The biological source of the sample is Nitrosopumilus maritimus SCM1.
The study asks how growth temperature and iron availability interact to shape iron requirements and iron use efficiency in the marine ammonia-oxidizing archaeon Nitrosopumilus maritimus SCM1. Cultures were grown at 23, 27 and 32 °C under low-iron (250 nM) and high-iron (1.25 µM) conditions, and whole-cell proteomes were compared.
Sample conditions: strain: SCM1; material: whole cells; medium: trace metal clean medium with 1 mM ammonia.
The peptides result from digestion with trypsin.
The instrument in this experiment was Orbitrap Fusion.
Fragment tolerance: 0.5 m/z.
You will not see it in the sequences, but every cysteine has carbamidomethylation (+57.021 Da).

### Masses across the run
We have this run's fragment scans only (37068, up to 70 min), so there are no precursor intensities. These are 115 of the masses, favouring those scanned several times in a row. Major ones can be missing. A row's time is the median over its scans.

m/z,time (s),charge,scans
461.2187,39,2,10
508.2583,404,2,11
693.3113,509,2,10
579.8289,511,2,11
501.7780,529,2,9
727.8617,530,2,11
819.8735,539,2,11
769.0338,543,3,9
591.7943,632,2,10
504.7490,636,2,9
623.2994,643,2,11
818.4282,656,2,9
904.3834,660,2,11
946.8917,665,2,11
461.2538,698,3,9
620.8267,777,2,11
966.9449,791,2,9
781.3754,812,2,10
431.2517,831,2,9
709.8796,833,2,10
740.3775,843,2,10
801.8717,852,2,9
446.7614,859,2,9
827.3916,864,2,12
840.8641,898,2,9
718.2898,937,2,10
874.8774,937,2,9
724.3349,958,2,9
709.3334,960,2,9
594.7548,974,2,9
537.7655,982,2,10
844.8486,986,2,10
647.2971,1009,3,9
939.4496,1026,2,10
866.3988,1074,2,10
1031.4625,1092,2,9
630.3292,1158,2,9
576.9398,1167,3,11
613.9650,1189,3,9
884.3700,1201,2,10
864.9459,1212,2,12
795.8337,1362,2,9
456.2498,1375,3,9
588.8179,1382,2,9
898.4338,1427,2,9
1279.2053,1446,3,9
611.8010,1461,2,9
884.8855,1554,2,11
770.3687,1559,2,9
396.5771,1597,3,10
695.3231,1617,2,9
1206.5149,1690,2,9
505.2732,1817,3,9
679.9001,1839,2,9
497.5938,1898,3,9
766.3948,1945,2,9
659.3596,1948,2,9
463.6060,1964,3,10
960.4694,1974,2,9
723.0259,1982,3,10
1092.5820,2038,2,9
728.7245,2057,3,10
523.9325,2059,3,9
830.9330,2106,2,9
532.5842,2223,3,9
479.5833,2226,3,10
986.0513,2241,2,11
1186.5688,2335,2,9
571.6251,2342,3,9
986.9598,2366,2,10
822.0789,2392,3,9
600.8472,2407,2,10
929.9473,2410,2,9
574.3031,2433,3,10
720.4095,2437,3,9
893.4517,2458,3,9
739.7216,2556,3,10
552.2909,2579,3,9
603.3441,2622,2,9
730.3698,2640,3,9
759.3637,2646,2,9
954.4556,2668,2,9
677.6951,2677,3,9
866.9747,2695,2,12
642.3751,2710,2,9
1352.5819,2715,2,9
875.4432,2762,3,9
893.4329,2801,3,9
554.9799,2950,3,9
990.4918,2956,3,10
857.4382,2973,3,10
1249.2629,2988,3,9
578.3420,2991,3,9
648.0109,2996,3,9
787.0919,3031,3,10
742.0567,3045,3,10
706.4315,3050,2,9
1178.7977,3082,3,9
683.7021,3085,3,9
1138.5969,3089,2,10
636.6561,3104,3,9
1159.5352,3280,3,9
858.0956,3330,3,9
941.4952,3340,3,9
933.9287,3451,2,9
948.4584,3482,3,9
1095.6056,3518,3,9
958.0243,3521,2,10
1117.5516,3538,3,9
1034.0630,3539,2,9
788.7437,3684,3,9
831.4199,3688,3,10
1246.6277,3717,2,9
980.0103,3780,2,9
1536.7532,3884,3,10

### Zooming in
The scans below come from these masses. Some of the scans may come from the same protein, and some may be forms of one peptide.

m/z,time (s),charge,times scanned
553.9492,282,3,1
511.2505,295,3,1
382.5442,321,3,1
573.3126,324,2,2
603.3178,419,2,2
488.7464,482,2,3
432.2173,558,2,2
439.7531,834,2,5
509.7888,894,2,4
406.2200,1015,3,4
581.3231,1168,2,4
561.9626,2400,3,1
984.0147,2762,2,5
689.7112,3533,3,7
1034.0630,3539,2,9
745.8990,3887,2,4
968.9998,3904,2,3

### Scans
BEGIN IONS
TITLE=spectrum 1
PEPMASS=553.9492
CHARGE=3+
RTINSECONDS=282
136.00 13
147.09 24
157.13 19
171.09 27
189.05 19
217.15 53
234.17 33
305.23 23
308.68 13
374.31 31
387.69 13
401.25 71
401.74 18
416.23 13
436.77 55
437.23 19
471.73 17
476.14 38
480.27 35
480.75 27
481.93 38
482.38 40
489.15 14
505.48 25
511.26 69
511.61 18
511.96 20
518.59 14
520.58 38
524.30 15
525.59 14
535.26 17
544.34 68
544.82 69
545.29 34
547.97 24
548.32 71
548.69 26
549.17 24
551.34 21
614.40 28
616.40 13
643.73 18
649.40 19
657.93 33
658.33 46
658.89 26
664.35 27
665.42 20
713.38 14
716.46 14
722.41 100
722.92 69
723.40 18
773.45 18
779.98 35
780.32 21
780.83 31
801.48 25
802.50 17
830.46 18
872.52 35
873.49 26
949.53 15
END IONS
Putative peptide: TDESIRKPEDDARK - 99%
Assigned peaks: y1 147.09; a2 189.05; b2 217.15; y3 374.31; y12(3+) 481.93; y4 489.15; b13(3+) 505.48; y13(3+) 520.58; precursor-18(3+) 548.32; y10(2+) 614.40; b11(2+) 643.73; y11(2+) 658.33; y12(2+) 722.41; y13(2+) 779.98; b7 or y7 830.46

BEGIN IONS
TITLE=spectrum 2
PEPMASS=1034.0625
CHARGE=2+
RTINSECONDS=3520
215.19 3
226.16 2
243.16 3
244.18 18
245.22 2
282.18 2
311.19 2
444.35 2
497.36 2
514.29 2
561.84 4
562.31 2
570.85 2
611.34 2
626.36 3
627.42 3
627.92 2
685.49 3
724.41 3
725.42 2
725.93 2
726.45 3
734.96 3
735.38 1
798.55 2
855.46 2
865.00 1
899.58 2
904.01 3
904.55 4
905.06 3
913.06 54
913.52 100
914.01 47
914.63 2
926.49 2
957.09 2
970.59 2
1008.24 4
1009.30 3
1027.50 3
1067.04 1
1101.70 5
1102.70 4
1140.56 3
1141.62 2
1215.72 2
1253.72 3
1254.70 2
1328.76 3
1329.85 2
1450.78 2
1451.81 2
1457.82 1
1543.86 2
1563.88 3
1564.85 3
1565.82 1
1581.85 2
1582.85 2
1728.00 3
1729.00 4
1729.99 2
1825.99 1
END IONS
Putative peptide: ELPPSSQNIMATILQSIPK - 99%
Assigned peaks: a2 215.19; b2 243.16; y2 244.18; y4 444.35; b6 611.34; y6 685.49; y7 798.55; y8 899.58; y17-18(2+) 904.01; y17(2+) 913.06; y9 970.59; y10 1101.70; a11 1140.56; y12 1328.76; y12+i 1329.85; y16 1728.00

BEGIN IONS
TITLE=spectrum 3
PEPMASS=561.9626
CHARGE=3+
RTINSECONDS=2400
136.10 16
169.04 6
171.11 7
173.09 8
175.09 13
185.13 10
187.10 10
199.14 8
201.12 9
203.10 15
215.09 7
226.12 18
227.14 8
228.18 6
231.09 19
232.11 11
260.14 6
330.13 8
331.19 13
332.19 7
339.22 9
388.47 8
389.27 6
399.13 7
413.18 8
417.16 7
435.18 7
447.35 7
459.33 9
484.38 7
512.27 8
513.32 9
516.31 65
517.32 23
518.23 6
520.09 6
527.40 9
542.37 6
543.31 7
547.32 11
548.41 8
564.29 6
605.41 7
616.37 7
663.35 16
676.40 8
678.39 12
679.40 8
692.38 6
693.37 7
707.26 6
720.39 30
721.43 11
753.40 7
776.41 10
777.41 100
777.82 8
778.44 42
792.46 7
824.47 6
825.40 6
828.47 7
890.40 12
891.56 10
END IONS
Putative peptide: TEVSLYTLGGFGQVGR - 99%
Assigned peaks: Imm-Y 136.10; y1 175.09; a2 203.10; y2-17 215.09; b2 231.09; y2 232.11; b3 330.13; y3 331.19; b4 417.16; y4 459.33; b5-18 512.27; y5 516.31; y5+i 517.32; y6 663.35; b6 693.37; y7 720.39; y7+i 721.43; b7-18 776.41; y8 777.41; y9 890.40

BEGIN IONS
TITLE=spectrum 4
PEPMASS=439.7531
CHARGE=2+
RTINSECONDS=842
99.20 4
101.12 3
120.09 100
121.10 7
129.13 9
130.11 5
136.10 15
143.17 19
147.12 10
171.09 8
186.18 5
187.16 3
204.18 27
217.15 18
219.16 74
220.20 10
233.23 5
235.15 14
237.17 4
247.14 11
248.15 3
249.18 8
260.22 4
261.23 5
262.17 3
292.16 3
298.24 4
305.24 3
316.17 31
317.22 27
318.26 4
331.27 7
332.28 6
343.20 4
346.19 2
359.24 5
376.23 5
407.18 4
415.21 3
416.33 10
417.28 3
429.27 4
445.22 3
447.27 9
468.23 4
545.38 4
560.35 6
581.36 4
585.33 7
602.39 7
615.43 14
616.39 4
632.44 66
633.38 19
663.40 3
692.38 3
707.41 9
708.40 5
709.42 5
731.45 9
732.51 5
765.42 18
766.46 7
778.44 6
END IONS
Putative peptide: FVSEVIGK - 99%
Assigned peaks: y1-18 129.13; y1 147.12; y2-18 186.18; y2 204.18; a2 219.16; b2 247.14; b3-18 316.17; y3 317.22; y4 416.33; y4+i 417.28; b4-18 445.22; y5 545.38; y6-17 615.43; y6-17+i 616.39; y6 632.44; y6+i 633.38; y7 731.45

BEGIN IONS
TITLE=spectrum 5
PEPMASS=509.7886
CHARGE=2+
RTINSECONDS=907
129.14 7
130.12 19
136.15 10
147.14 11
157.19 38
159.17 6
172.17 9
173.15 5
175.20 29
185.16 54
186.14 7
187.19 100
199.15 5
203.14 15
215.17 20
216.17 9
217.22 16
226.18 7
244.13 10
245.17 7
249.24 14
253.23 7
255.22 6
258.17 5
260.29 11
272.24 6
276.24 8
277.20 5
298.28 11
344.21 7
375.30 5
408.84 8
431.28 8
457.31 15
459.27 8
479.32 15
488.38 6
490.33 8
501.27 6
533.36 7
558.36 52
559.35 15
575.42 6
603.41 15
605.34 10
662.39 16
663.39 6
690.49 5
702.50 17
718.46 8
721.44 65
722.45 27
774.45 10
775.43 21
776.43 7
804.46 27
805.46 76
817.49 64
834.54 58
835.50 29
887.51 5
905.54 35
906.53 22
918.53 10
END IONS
Putative peptide: IALYTNAPR - 99%
Assigned peaks: Imm-Y 136.15; a2 157.19; y1 175.20; b2 185.16; y2-17 255.22; y2 272.24; b3 298.28; y4 457.31; y5 558.36; y5+i 559.35; y6 721.44; y6+i 722.45; y7-17 817.49; y7 834.54; y7+i 835.50; y8-18 887.51; y8 905.54; y8+i 906.53

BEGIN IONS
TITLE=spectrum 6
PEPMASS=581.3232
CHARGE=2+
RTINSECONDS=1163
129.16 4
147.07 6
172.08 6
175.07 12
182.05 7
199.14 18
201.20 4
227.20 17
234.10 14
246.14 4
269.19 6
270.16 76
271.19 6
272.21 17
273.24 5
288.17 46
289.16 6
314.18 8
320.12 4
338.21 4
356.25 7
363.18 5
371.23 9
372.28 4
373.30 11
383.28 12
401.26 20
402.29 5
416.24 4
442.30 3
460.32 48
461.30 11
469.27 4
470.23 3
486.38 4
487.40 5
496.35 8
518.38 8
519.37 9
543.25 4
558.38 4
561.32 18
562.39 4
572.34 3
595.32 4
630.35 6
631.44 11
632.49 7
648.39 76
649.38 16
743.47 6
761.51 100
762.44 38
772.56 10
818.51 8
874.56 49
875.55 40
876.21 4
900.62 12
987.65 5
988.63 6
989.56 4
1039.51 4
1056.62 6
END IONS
Putative peptide: SSLLLSTPESK - 99%
Assigned peaks: y1-18 129.16; b2 175.07; y2 234.10; b3-18 270.16; y5-18(2+) 272.21; b3 288.17; y3 363.18; a4 373.30; b4-18 383.28; b4 401.26; b4+i 402.29; y4-18 442.30; y4 460.32; y4+i 461.30; a5 486.38; b5-18 496.35; y5-18 543.25; y5 561.32; y5+i 562.39; precursor-18(2+) 572.34; y6-18 630.35; y6 648.39; y6+i 649.38; y7-18 743.47; y7 761.51; y7+i 762.44; y8 874.56; a9 900.62; y9 987.65; y10-18 1056.62

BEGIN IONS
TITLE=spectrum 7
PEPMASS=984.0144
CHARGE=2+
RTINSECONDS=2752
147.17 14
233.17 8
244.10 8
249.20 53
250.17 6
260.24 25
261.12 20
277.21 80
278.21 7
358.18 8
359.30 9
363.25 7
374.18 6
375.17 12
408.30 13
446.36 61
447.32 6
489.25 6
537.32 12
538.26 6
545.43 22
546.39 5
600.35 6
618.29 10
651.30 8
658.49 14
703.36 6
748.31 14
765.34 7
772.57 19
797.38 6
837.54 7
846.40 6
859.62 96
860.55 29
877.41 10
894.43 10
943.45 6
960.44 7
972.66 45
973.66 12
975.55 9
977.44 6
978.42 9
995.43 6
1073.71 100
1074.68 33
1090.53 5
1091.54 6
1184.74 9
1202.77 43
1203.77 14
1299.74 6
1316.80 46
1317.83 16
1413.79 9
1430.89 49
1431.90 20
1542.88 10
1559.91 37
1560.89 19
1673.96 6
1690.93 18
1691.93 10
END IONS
Putative peptide: YLMENNETISNLVSVIK - 99%
Assigned peaks: y1 147.17; a2 249.20; y2 260.24; b2 277.21; y3 359.30; b3 408.30; y4 446.36; y4+i 447.32; b4 537.32; b4+i 538.26; y5 545.43; y5+i 546.39; b5 651.30; y6 658.49; b6-17 748.31; b6 765.34; y7 772.57; y8 859.62; y8+i 860.55; b7-17 877.41; b7 894.43; y9 972.66; y9+i 973.66; b8-18 977.44; b8-17 978.42; b8 995.43; y10 1073.71; y10+i 1074.68; b9-18 1090.53; b9-17 1091.54; y11-18 1184.74; y11 1202.77; y11+i 1203.77; y12-17 1299.74; y12 1316.80; y12+i 1317.83; y13-17 1413.79; y13 1430.89; y13+i 1431.90; y14-17 1542.88; y14 1559.91; y14+i 1560.89; y15-17 1673.96; y15 1690.93; y15+i 1691.93

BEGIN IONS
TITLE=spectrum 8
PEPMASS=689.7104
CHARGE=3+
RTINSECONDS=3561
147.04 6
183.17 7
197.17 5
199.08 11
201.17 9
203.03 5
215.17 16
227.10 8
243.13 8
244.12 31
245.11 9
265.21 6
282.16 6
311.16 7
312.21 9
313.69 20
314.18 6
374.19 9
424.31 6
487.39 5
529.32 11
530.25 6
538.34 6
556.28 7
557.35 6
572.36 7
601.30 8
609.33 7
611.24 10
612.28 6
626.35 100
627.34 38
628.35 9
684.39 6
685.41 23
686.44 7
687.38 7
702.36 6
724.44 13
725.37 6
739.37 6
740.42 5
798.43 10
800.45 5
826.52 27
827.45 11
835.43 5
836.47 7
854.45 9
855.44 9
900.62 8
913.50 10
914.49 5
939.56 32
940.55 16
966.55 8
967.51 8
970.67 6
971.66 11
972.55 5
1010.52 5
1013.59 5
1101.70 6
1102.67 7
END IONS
The same neutral mass as scan 2, at another charge. The peaks in common include that scan's b2, b6, y2, y6, y7, y9 and y10.
Putative peptide: ELPPSSQNIMATILQSIPK - 99%
Assigned peaks: y1 147.04; a2 215.17; y2-17 227.10; b2 243.13; y2 244.12; a3 312.21; y5 572.36; b6 611.24; b12-18(2+) 626.35; y6 685.41; y6+i 686.44; b7 739.37; y7 798.43; b8-18 835.43; b9 966.55; y9 970.67; y10 1101.70

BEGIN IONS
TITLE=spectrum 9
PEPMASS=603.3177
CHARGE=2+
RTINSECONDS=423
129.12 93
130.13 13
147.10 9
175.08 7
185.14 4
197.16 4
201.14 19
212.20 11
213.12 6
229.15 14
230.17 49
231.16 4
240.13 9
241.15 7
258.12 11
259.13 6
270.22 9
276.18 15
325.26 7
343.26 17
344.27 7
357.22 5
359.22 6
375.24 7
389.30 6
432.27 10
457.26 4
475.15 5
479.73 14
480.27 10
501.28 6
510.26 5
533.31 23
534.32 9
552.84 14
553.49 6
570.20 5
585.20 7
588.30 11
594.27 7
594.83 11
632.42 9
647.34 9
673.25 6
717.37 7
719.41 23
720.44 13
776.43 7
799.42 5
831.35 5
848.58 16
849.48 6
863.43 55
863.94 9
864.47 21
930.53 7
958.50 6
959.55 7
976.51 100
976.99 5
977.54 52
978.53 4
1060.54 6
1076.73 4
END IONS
Putative peptide: TKLSEEEIEK - 99%
Assigned peaks: y1-18 129.12; y1 147.10; b2-18 212.20; b2 230.17; y2-18 258.12; y2 276.18; b3-18 325.26; b3 343.26; y3 389.30; y7(2+) 432.27; y8-18(2+) 479.73; y4-17 501.28; y9(2+) 552.84; y5 647.34; y6 776.43; b7-18 799.42; y7 863.43; b8 930.53; y8-18 958.50; y8-17 959.55; y8 976.51

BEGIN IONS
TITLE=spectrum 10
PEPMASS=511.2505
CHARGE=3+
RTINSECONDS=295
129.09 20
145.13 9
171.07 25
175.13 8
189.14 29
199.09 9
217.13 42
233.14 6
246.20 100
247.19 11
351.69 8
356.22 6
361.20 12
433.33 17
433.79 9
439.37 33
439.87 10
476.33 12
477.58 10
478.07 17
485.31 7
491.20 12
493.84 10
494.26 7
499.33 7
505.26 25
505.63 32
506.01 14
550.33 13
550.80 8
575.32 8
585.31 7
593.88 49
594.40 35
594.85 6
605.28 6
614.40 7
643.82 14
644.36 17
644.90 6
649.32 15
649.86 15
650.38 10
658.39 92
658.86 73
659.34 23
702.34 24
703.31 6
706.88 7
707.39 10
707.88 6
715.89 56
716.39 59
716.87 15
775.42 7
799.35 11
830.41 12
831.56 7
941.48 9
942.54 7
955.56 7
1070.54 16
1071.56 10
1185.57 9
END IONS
Compared with scan 1, this peptide measures about 128.10 Da lighter. Recurring here: that scan's b2 and b11(2+). Shifted by that mass, divided by the ion's charge: scan 1's y3 to 246.20 (y2 here), y4 to 361.20 (y3 here), y10(2+) to 550.33 (y9(2+) here), y11(2+) to 593.88 (y10(2+) here), y12(2+) to 658.39 (y11(2+) here).
Putative peptide: TDESIRKPEDDAR - 99%
Assigned peaks: y1 175.13; a2 189.14; b2-18 199.09; b2 217.13; y2 246.20; y6(2+) or b6(2+) 351.69; y3 361.20; b4 or y11-18(3+) 433.33; y11(3+) 439.37; y4 476.33; y8(2+) 493.84; precursor-18(3+) 505.63; y9(2+) 550.33; y10(2+) 593.88; y5 605.28; b11(2+) 643.82; y11-18(2+) 649.32; y11(2+) 658.39; y6 or b6 702.34; y12-18(2+) 706.88; y12(2+) 715.89; y7 or b7 830.41

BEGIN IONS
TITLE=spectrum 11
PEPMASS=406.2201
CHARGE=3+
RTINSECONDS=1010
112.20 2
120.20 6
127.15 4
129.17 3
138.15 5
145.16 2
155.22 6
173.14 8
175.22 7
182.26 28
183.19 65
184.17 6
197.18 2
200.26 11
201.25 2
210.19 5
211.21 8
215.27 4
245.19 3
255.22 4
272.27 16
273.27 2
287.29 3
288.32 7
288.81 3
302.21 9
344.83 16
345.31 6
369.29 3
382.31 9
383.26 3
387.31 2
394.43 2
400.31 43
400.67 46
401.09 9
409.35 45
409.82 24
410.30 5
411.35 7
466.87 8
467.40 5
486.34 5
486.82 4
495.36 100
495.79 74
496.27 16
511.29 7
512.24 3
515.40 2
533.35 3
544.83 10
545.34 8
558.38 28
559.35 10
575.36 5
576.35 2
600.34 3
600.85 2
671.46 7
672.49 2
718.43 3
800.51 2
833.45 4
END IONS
Putative peptide: QVGDEIFRPR - 99%
Assigned peaks: Imm-F 120.20; y1 175.22; a2 200.26; b2-18 210.19; b2-17 211.21; y2 272.27; y5(2+) 344.83; b4-18 382.31; precursor-18(3+) 400.67; y6(2+) 409.35; y7(2+) 466.87; y8(2+) 495.36; y9(2+) 544.83; y4-17 558.38; y4-17+i 559.35; y4 575.36; y4+i 576.35

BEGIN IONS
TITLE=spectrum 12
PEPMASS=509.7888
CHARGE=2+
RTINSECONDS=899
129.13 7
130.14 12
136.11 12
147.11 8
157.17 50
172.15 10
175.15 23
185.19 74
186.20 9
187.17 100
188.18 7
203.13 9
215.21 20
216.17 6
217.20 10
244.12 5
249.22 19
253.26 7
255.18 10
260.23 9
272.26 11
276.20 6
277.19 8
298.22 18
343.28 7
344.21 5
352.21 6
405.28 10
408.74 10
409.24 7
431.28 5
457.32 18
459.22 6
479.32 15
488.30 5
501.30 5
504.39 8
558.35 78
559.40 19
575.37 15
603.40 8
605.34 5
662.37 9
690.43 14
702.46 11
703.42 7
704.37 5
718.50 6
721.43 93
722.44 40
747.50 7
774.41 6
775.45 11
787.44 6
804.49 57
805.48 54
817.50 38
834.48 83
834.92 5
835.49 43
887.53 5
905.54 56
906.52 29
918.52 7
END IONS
The same precursor as scan 5 and at about the same time. Recurring here: scan 5's b3, y1, y2, y4, y5, y6, y7 and y8.
Putative peptide: IALYTNAPR - 99%
Assigned peaks: Imm-Y 136.11; a2 or y1-18 157.17; y1 175.15; b2 185.19; y2-17 255.18; y2 272.26; b3 298.22; y3 343.28; y4 457.32; y5 558.35; y5+i 559.40; y6 721.43; y6+i 722.44; b7 747.50; y7-17 817.50; y7 834.48; y8-18 887.53; y8 905.54; y8+i 906.52

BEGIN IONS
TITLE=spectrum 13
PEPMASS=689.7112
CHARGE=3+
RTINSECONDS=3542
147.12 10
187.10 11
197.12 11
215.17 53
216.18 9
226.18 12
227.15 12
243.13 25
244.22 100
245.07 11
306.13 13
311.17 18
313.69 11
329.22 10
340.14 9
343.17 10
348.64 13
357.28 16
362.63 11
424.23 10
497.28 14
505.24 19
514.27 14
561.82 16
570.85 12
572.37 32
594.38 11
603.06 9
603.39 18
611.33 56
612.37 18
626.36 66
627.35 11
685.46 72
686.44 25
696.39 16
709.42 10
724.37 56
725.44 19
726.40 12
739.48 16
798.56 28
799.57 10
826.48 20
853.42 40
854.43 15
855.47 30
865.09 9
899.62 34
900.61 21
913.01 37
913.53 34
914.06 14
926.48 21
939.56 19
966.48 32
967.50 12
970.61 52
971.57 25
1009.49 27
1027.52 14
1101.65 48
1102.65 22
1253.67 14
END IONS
The same neutral mass as scan 2, at another charge and at about the same time. The peaks in common include scan 2's b2, b6, y2, y6, y7, y8, y9 and y10.
Putative peptide: ELPPSSQNIMATILQSIPK - 99%
Assigned peaks: y1 147.12; a2 215.17; y2-18 or b2-17 226.18; b2 243.13; y2 244.22; b3 340.14; y3 357.28; y5 572.37; b6 611.33; b6+i 612.37; b12-18(2+) 626.36; y6 685.46; y6+i 686.44; b7 or b14-18(2+) 739.48; y7 798.56; y7+i 799.57; b8 853.42; b8+i 854.43; y16-18(2+) or b16(2+) 855.47; y8 899.62; y8+i 900.61; b9 966.48; b9+i 967.50; y9 970.61; y9+i 971.57; y10 1101.65; y10+i 1102.65

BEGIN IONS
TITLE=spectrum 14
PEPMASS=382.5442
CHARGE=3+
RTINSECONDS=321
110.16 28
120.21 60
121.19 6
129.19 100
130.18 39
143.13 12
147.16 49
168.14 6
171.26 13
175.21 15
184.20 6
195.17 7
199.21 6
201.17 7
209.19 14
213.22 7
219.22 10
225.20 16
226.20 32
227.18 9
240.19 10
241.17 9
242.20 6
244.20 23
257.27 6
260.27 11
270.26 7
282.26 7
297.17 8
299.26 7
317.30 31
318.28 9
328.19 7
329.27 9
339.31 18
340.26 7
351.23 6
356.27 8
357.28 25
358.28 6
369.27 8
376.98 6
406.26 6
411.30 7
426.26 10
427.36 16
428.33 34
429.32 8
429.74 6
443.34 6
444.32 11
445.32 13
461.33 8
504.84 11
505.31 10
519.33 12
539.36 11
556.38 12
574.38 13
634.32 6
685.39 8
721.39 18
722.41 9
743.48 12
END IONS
Putative peptide: DKISQEQGIK - 99%
Assigned peaks: y1-18 129.19; y1 147.16; b2-18 226.20; b2 244.20; y2 260.27; y3-18 299.26; y3 317.30; a3 329.27; b3-18 339.31; b6(2+) 351.23; b3 357.28; b3+i 358.28; b7-18(2+) 406.26; b4-18 426.26; y4-18 or b4-17 427.36; y4-17 428.33; y4-17+i 429.32; b4 444.32; y4 445.32; y5-18 556.38; y5 574.38; y6-17 685.39

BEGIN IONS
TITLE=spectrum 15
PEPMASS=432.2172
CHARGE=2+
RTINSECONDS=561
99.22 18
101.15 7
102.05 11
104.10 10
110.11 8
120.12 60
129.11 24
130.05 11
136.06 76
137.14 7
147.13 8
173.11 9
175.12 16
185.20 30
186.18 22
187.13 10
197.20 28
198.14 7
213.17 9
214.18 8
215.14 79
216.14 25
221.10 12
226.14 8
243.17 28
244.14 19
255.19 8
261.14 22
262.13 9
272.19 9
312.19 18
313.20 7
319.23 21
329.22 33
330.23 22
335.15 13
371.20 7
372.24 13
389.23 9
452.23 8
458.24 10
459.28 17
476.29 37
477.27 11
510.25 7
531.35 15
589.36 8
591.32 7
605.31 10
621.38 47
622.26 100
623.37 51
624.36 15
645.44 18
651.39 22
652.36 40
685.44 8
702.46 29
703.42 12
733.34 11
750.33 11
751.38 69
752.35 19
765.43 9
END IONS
Putative peptide: IEYEGPR - 99%
Assigned peaks: Imm-Y 136.06; y1 175.12; a2 215.14; b2 243.17; y2-17 255.19; y2 272.19; y3-17 312.19; y3 329.22; y4 458.24; y5 621.38; y6-17 733.34; y6 750.33

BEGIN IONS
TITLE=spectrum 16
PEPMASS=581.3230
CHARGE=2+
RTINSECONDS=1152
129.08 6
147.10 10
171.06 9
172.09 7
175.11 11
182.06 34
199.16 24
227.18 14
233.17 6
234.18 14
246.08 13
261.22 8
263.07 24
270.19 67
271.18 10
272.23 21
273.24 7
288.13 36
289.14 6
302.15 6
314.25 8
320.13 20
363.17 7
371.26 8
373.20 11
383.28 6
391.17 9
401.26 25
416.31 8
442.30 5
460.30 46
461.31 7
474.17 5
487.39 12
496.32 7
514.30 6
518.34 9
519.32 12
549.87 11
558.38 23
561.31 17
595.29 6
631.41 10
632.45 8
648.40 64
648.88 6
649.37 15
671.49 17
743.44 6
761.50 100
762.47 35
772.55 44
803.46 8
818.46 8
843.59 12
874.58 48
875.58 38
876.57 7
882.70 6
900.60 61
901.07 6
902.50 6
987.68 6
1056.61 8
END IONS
The same precursor as scan 6 and at about the same time. The peaks in common include that scan's y2, y3, y4, y5, y6, y7, y8 and y9.
Putative peptide: SSLLLSTPESK - 99%
Assigned peaks: y1-18 129.08; y1 or a2 147.10; b2 175.11; y2 234.18; b3-18 270.19; y5-18(2+) 272.23; b3 288.13; y3 363.17; a4 373.20; b4-18 383.28; b4 401.26; y4-18 442.30; y4 460.30; y4+i 461.31; b5-18 496.32; b5 514.30; y5 561.31; y6-17 631.41; y6 648.40; y7-18 743.44; y7 761.50; y7+i 762.47; y8 874.58; y9 987.68; y10-18 1056.61

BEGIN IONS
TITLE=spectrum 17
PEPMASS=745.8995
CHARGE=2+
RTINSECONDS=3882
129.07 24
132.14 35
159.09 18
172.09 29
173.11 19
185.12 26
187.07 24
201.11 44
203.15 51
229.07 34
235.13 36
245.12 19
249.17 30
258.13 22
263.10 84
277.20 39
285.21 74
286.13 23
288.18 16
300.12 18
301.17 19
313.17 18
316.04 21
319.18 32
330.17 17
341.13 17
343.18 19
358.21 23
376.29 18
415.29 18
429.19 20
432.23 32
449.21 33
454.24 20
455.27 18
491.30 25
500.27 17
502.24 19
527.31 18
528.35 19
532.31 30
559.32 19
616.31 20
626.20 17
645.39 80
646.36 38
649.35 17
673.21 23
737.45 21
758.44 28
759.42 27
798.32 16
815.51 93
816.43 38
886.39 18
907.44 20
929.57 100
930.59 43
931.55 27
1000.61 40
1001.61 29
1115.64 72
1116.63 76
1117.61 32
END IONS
Putative peptide: FDIDANGIINVTAK - 99%
Assigned peaks: y1-18 129.07; a2 235.13; b2-18 245.12; b2 263.10; y3-18 301.17; y3 319.18; b3-18 358.21; b3 376.29; b4 491.30; y5 532.31; y6 645.39; y6+i 646.36; y7 758.44; y8 815.51; y8+i 816.43; y9 929.57; y9+i 930.59; y10 1000.61; y10+i 1001.61; y11 1115.64

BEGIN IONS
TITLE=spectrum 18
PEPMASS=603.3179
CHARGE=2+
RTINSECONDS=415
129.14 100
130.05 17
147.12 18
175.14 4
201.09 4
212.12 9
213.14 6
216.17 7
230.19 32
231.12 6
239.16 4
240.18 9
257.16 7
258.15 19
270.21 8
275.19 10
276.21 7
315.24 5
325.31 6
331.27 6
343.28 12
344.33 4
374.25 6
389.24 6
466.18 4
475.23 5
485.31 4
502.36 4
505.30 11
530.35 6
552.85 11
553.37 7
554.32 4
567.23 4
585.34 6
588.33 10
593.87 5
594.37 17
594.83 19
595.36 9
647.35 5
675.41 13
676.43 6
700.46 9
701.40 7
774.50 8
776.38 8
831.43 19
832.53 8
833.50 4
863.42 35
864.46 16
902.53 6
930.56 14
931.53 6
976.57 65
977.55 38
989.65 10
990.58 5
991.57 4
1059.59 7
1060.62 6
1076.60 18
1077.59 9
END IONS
The same precursor as scan 9 and at about the same time. Shared peaks include scan 9's y1, y2, y3, y5, y6, y7, y8 and y9(2+).
Putative peptide: TKLSEEEIEK - 99%
Assigned peaks: y1-18 129.14; y1 147.12; b2-18 212.12; b2 230.19; y2-18 258.15; y2 276.21; a3 315.24; b3-18 325.31; b3 343.28; y3 389.24; y9(2+) 552.85; precursor-18(2+) 594.37; y5 647.35; y6 776.38; y7 863.42; y7+i 864.46; a8 902.53; b8 930.56; b8+i 931.53; y8 976.57; y8+i 977.55; b9 1059.59

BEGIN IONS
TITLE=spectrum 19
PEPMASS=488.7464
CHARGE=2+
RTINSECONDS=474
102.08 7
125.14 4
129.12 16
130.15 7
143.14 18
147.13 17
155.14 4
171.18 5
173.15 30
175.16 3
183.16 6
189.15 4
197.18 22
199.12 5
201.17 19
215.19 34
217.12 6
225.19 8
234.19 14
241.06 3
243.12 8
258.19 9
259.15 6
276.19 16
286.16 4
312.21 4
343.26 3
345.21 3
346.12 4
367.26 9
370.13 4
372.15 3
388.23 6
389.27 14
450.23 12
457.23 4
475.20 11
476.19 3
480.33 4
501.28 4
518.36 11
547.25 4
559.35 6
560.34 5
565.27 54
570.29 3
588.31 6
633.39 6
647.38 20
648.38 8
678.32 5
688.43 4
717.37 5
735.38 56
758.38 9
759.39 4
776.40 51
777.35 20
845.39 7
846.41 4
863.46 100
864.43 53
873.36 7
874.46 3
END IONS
Against scan 9, the neutral mass is about 229.14 Da lighter. The peaks in common include scan 9's y1, y2, y3, y5, y6 and y7.
Putative peptide: LSEEEIEK - 99%
Assigned peaks: y1-18 129.12; y1 147.13; a2 173.15; b2-18 183.16; b2 201.17; y2-18 258.19; y2 276.19; b3-18 312.21; y3 389.27; y4-17 501.28; y4 518.36; b5-18 570.29; b5 588.31; y5 647.38; y5+i 648.38; y6-18 758.38; y6 776.40; y6+i 777.35; y7-18 845.39; y7 863.46; y7+i 864.43

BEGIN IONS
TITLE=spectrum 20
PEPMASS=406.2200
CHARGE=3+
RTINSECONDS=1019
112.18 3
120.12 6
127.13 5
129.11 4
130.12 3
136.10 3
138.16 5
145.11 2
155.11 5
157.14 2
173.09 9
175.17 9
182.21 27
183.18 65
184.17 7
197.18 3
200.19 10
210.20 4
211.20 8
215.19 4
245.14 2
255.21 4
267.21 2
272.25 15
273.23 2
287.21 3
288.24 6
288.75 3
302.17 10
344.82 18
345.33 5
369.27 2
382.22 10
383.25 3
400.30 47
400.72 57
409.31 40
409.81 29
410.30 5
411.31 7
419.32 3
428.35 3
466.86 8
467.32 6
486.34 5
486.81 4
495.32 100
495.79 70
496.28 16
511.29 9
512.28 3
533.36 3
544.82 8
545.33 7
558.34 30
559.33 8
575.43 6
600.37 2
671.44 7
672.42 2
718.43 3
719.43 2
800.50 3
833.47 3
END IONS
Same precursor as scan 11 and at about the same time. Shared peaks include scan 11's y1, y2, y4, y5(2+), y6(2+), y7(2+), y8(2+) and y9(2+).
Putative peptide: QVGDEIFRPR - 99%
Assigned peaks: Imm-F 120.12; y1 175.17; a2 200.19; b2-18 210.20; b2-17 211.20; y2 272.25; y5(2+) 344.82; b4-18 382.22; y6(2+) 409.31; y3 428.35; y7(2+) 466.86; y8(2+) 495.32; b5-18 511.29; y9(2+) 544.82; y4-17 558.34; y4-17+i 559.33; y4 575.43

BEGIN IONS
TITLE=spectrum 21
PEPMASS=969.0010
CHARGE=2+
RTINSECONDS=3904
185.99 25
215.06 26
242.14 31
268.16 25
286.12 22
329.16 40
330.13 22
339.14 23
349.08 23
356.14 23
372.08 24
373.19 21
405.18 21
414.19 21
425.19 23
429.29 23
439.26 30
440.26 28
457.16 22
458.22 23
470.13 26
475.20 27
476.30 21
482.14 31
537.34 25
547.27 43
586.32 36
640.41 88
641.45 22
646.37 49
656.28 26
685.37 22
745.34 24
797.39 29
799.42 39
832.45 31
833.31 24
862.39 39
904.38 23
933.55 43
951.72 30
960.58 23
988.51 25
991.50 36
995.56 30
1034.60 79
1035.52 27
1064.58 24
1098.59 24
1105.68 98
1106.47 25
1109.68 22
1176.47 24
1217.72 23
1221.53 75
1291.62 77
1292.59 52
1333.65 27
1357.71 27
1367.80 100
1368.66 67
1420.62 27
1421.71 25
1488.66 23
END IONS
Putative peptide: LQNTLFDTATGEVSIEAK - 99%
Assigned peaks: b2 242.14; y3-18 329.16; b3-17 339.14; b3 356.14; a4 429.29; b4-18 439.26; b4 457.16; y5 547.27; y6 646.37; y8 or b7 832.45; y9 933.55; y11 1105.68; b12 1291.62; b12+i 1292.59; y13 1367.80; y13+i 1368.66

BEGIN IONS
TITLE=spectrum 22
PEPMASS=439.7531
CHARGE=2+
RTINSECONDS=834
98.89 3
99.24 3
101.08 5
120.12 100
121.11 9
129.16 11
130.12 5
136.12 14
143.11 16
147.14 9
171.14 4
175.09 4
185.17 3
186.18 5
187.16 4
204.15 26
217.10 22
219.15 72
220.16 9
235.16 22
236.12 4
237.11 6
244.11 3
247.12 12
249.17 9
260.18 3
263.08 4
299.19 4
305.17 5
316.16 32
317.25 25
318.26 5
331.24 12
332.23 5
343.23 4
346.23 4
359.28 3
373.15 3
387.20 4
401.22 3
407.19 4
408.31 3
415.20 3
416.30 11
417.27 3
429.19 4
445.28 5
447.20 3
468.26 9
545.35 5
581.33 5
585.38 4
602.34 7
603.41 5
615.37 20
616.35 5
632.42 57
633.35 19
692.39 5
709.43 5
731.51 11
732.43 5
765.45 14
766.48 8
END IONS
The same precursor as scan 4 and at about the same time. Shared peaks include that scan's b2, y1, y2, y3, y4, y5, y6 and y7.
Putative peptide: FVSEVIGK - 99%
Assigned peaks: y1-18 129.16; y1 147.14; y2-18 186.18; y2 204.15; a2 219.15; b2 247.12; b3-18 316.16; y3 317.25; y4 416.30; y4+i 417.27; b4-18 445.28; y5 545.35; y6-17 615.37; y6-17+i 616.35; y6 632.42; y6+i 633.35; y7 731.51; b7 732.43

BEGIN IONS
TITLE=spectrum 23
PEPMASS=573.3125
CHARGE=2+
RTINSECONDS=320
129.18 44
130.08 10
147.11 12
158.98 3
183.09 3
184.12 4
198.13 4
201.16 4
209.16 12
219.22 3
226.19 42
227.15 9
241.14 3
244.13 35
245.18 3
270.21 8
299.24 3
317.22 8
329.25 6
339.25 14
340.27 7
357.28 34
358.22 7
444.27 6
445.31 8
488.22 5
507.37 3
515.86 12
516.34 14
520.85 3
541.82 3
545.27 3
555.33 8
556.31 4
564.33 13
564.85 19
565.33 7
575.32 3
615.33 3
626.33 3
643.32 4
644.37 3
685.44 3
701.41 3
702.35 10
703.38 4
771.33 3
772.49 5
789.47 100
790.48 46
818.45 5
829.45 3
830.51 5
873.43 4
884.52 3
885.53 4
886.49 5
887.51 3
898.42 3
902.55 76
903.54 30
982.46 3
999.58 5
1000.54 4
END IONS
Same neutral mass as scan 14, at another charge and at about the same time. Shared peaks include that scan's b2, b3, b4, y1, y3 and y4.
Putative peptide: DKISQEQGIK - 99%
Assigned peaks: y1-18 129.18; y1 147.11; b2-18 226.19; b2 244.13; y3-18 299.24; y3 317.22; a3 329.25; b3-18 339.25; b3 357.28; b3+i 358.22; b4 444.27; y4 445.31; y9(2+) 515.86; b5-17 555.33; precursor-18(2+) 564.33; y6-17 685.44; b6 701.41; y6 702.35; y6+i 703.38; y7-18 771.33; y7-17 772.49; y7 789.47; y7+i 790.48; b7 829.45; y8-18 884.52; y8-17 885.53; b8 886.49; b8+i 887.51; y8 902.55; y8+i 903.54; b9-17 982.46; b9 999.58; b9+i 1000.54

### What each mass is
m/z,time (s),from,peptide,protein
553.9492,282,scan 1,TDESIRKPEDDARK,fttA
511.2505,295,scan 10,TDESIRKPEDDAR,fttA
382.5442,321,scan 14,DKISQEQGIK,dnaK
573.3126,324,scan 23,DKISQEQGIK,dnaK
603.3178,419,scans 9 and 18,TKLSEEEIEK,dnaK
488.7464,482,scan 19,LSEEEIEK,dnaK
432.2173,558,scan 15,IEYEGPR,fttA
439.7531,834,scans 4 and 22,FVSEVIGK,dnaK
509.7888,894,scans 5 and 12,IALYTNAPR,fttA
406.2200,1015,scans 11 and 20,QVGDEIFRPR,fttA
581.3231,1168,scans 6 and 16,SSLLLSTPESK,fttA
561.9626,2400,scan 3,TEVSLYTLGGFGQVGR,fttA
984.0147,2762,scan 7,YLMENNETISNLVSVIK,fttA
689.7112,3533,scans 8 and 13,ELPPSSQNIMATILQSIPK,fttA
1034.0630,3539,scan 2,ELPPSSQNIMATILQSIPK,fttA
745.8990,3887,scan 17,FDIDANGIINVTAK,dnaK
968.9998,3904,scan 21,LQNTLFDTATGEVSIEAK,fttA

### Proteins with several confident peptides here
- Scans 1, 2, 3, 5, 6, 7, 8, 10, 11, 12, 13, 15, 16, 20 and 21: 10 peptides of Transcription termination factor FttA (fttA, A9A2U6). These scans cover residues 9-27, 34-66, 73-86, 98-115, 173-182 and 187-213 of its 646 residues.
- Scans 4, 9, 14, 17, 18, 19, 22 and 23: 5 peptides of Chaperone protein DnaK (dnaK, A9A135). These scans cover residues 329-336, 454-467, 483-492 and 534-543 of its 636 residues.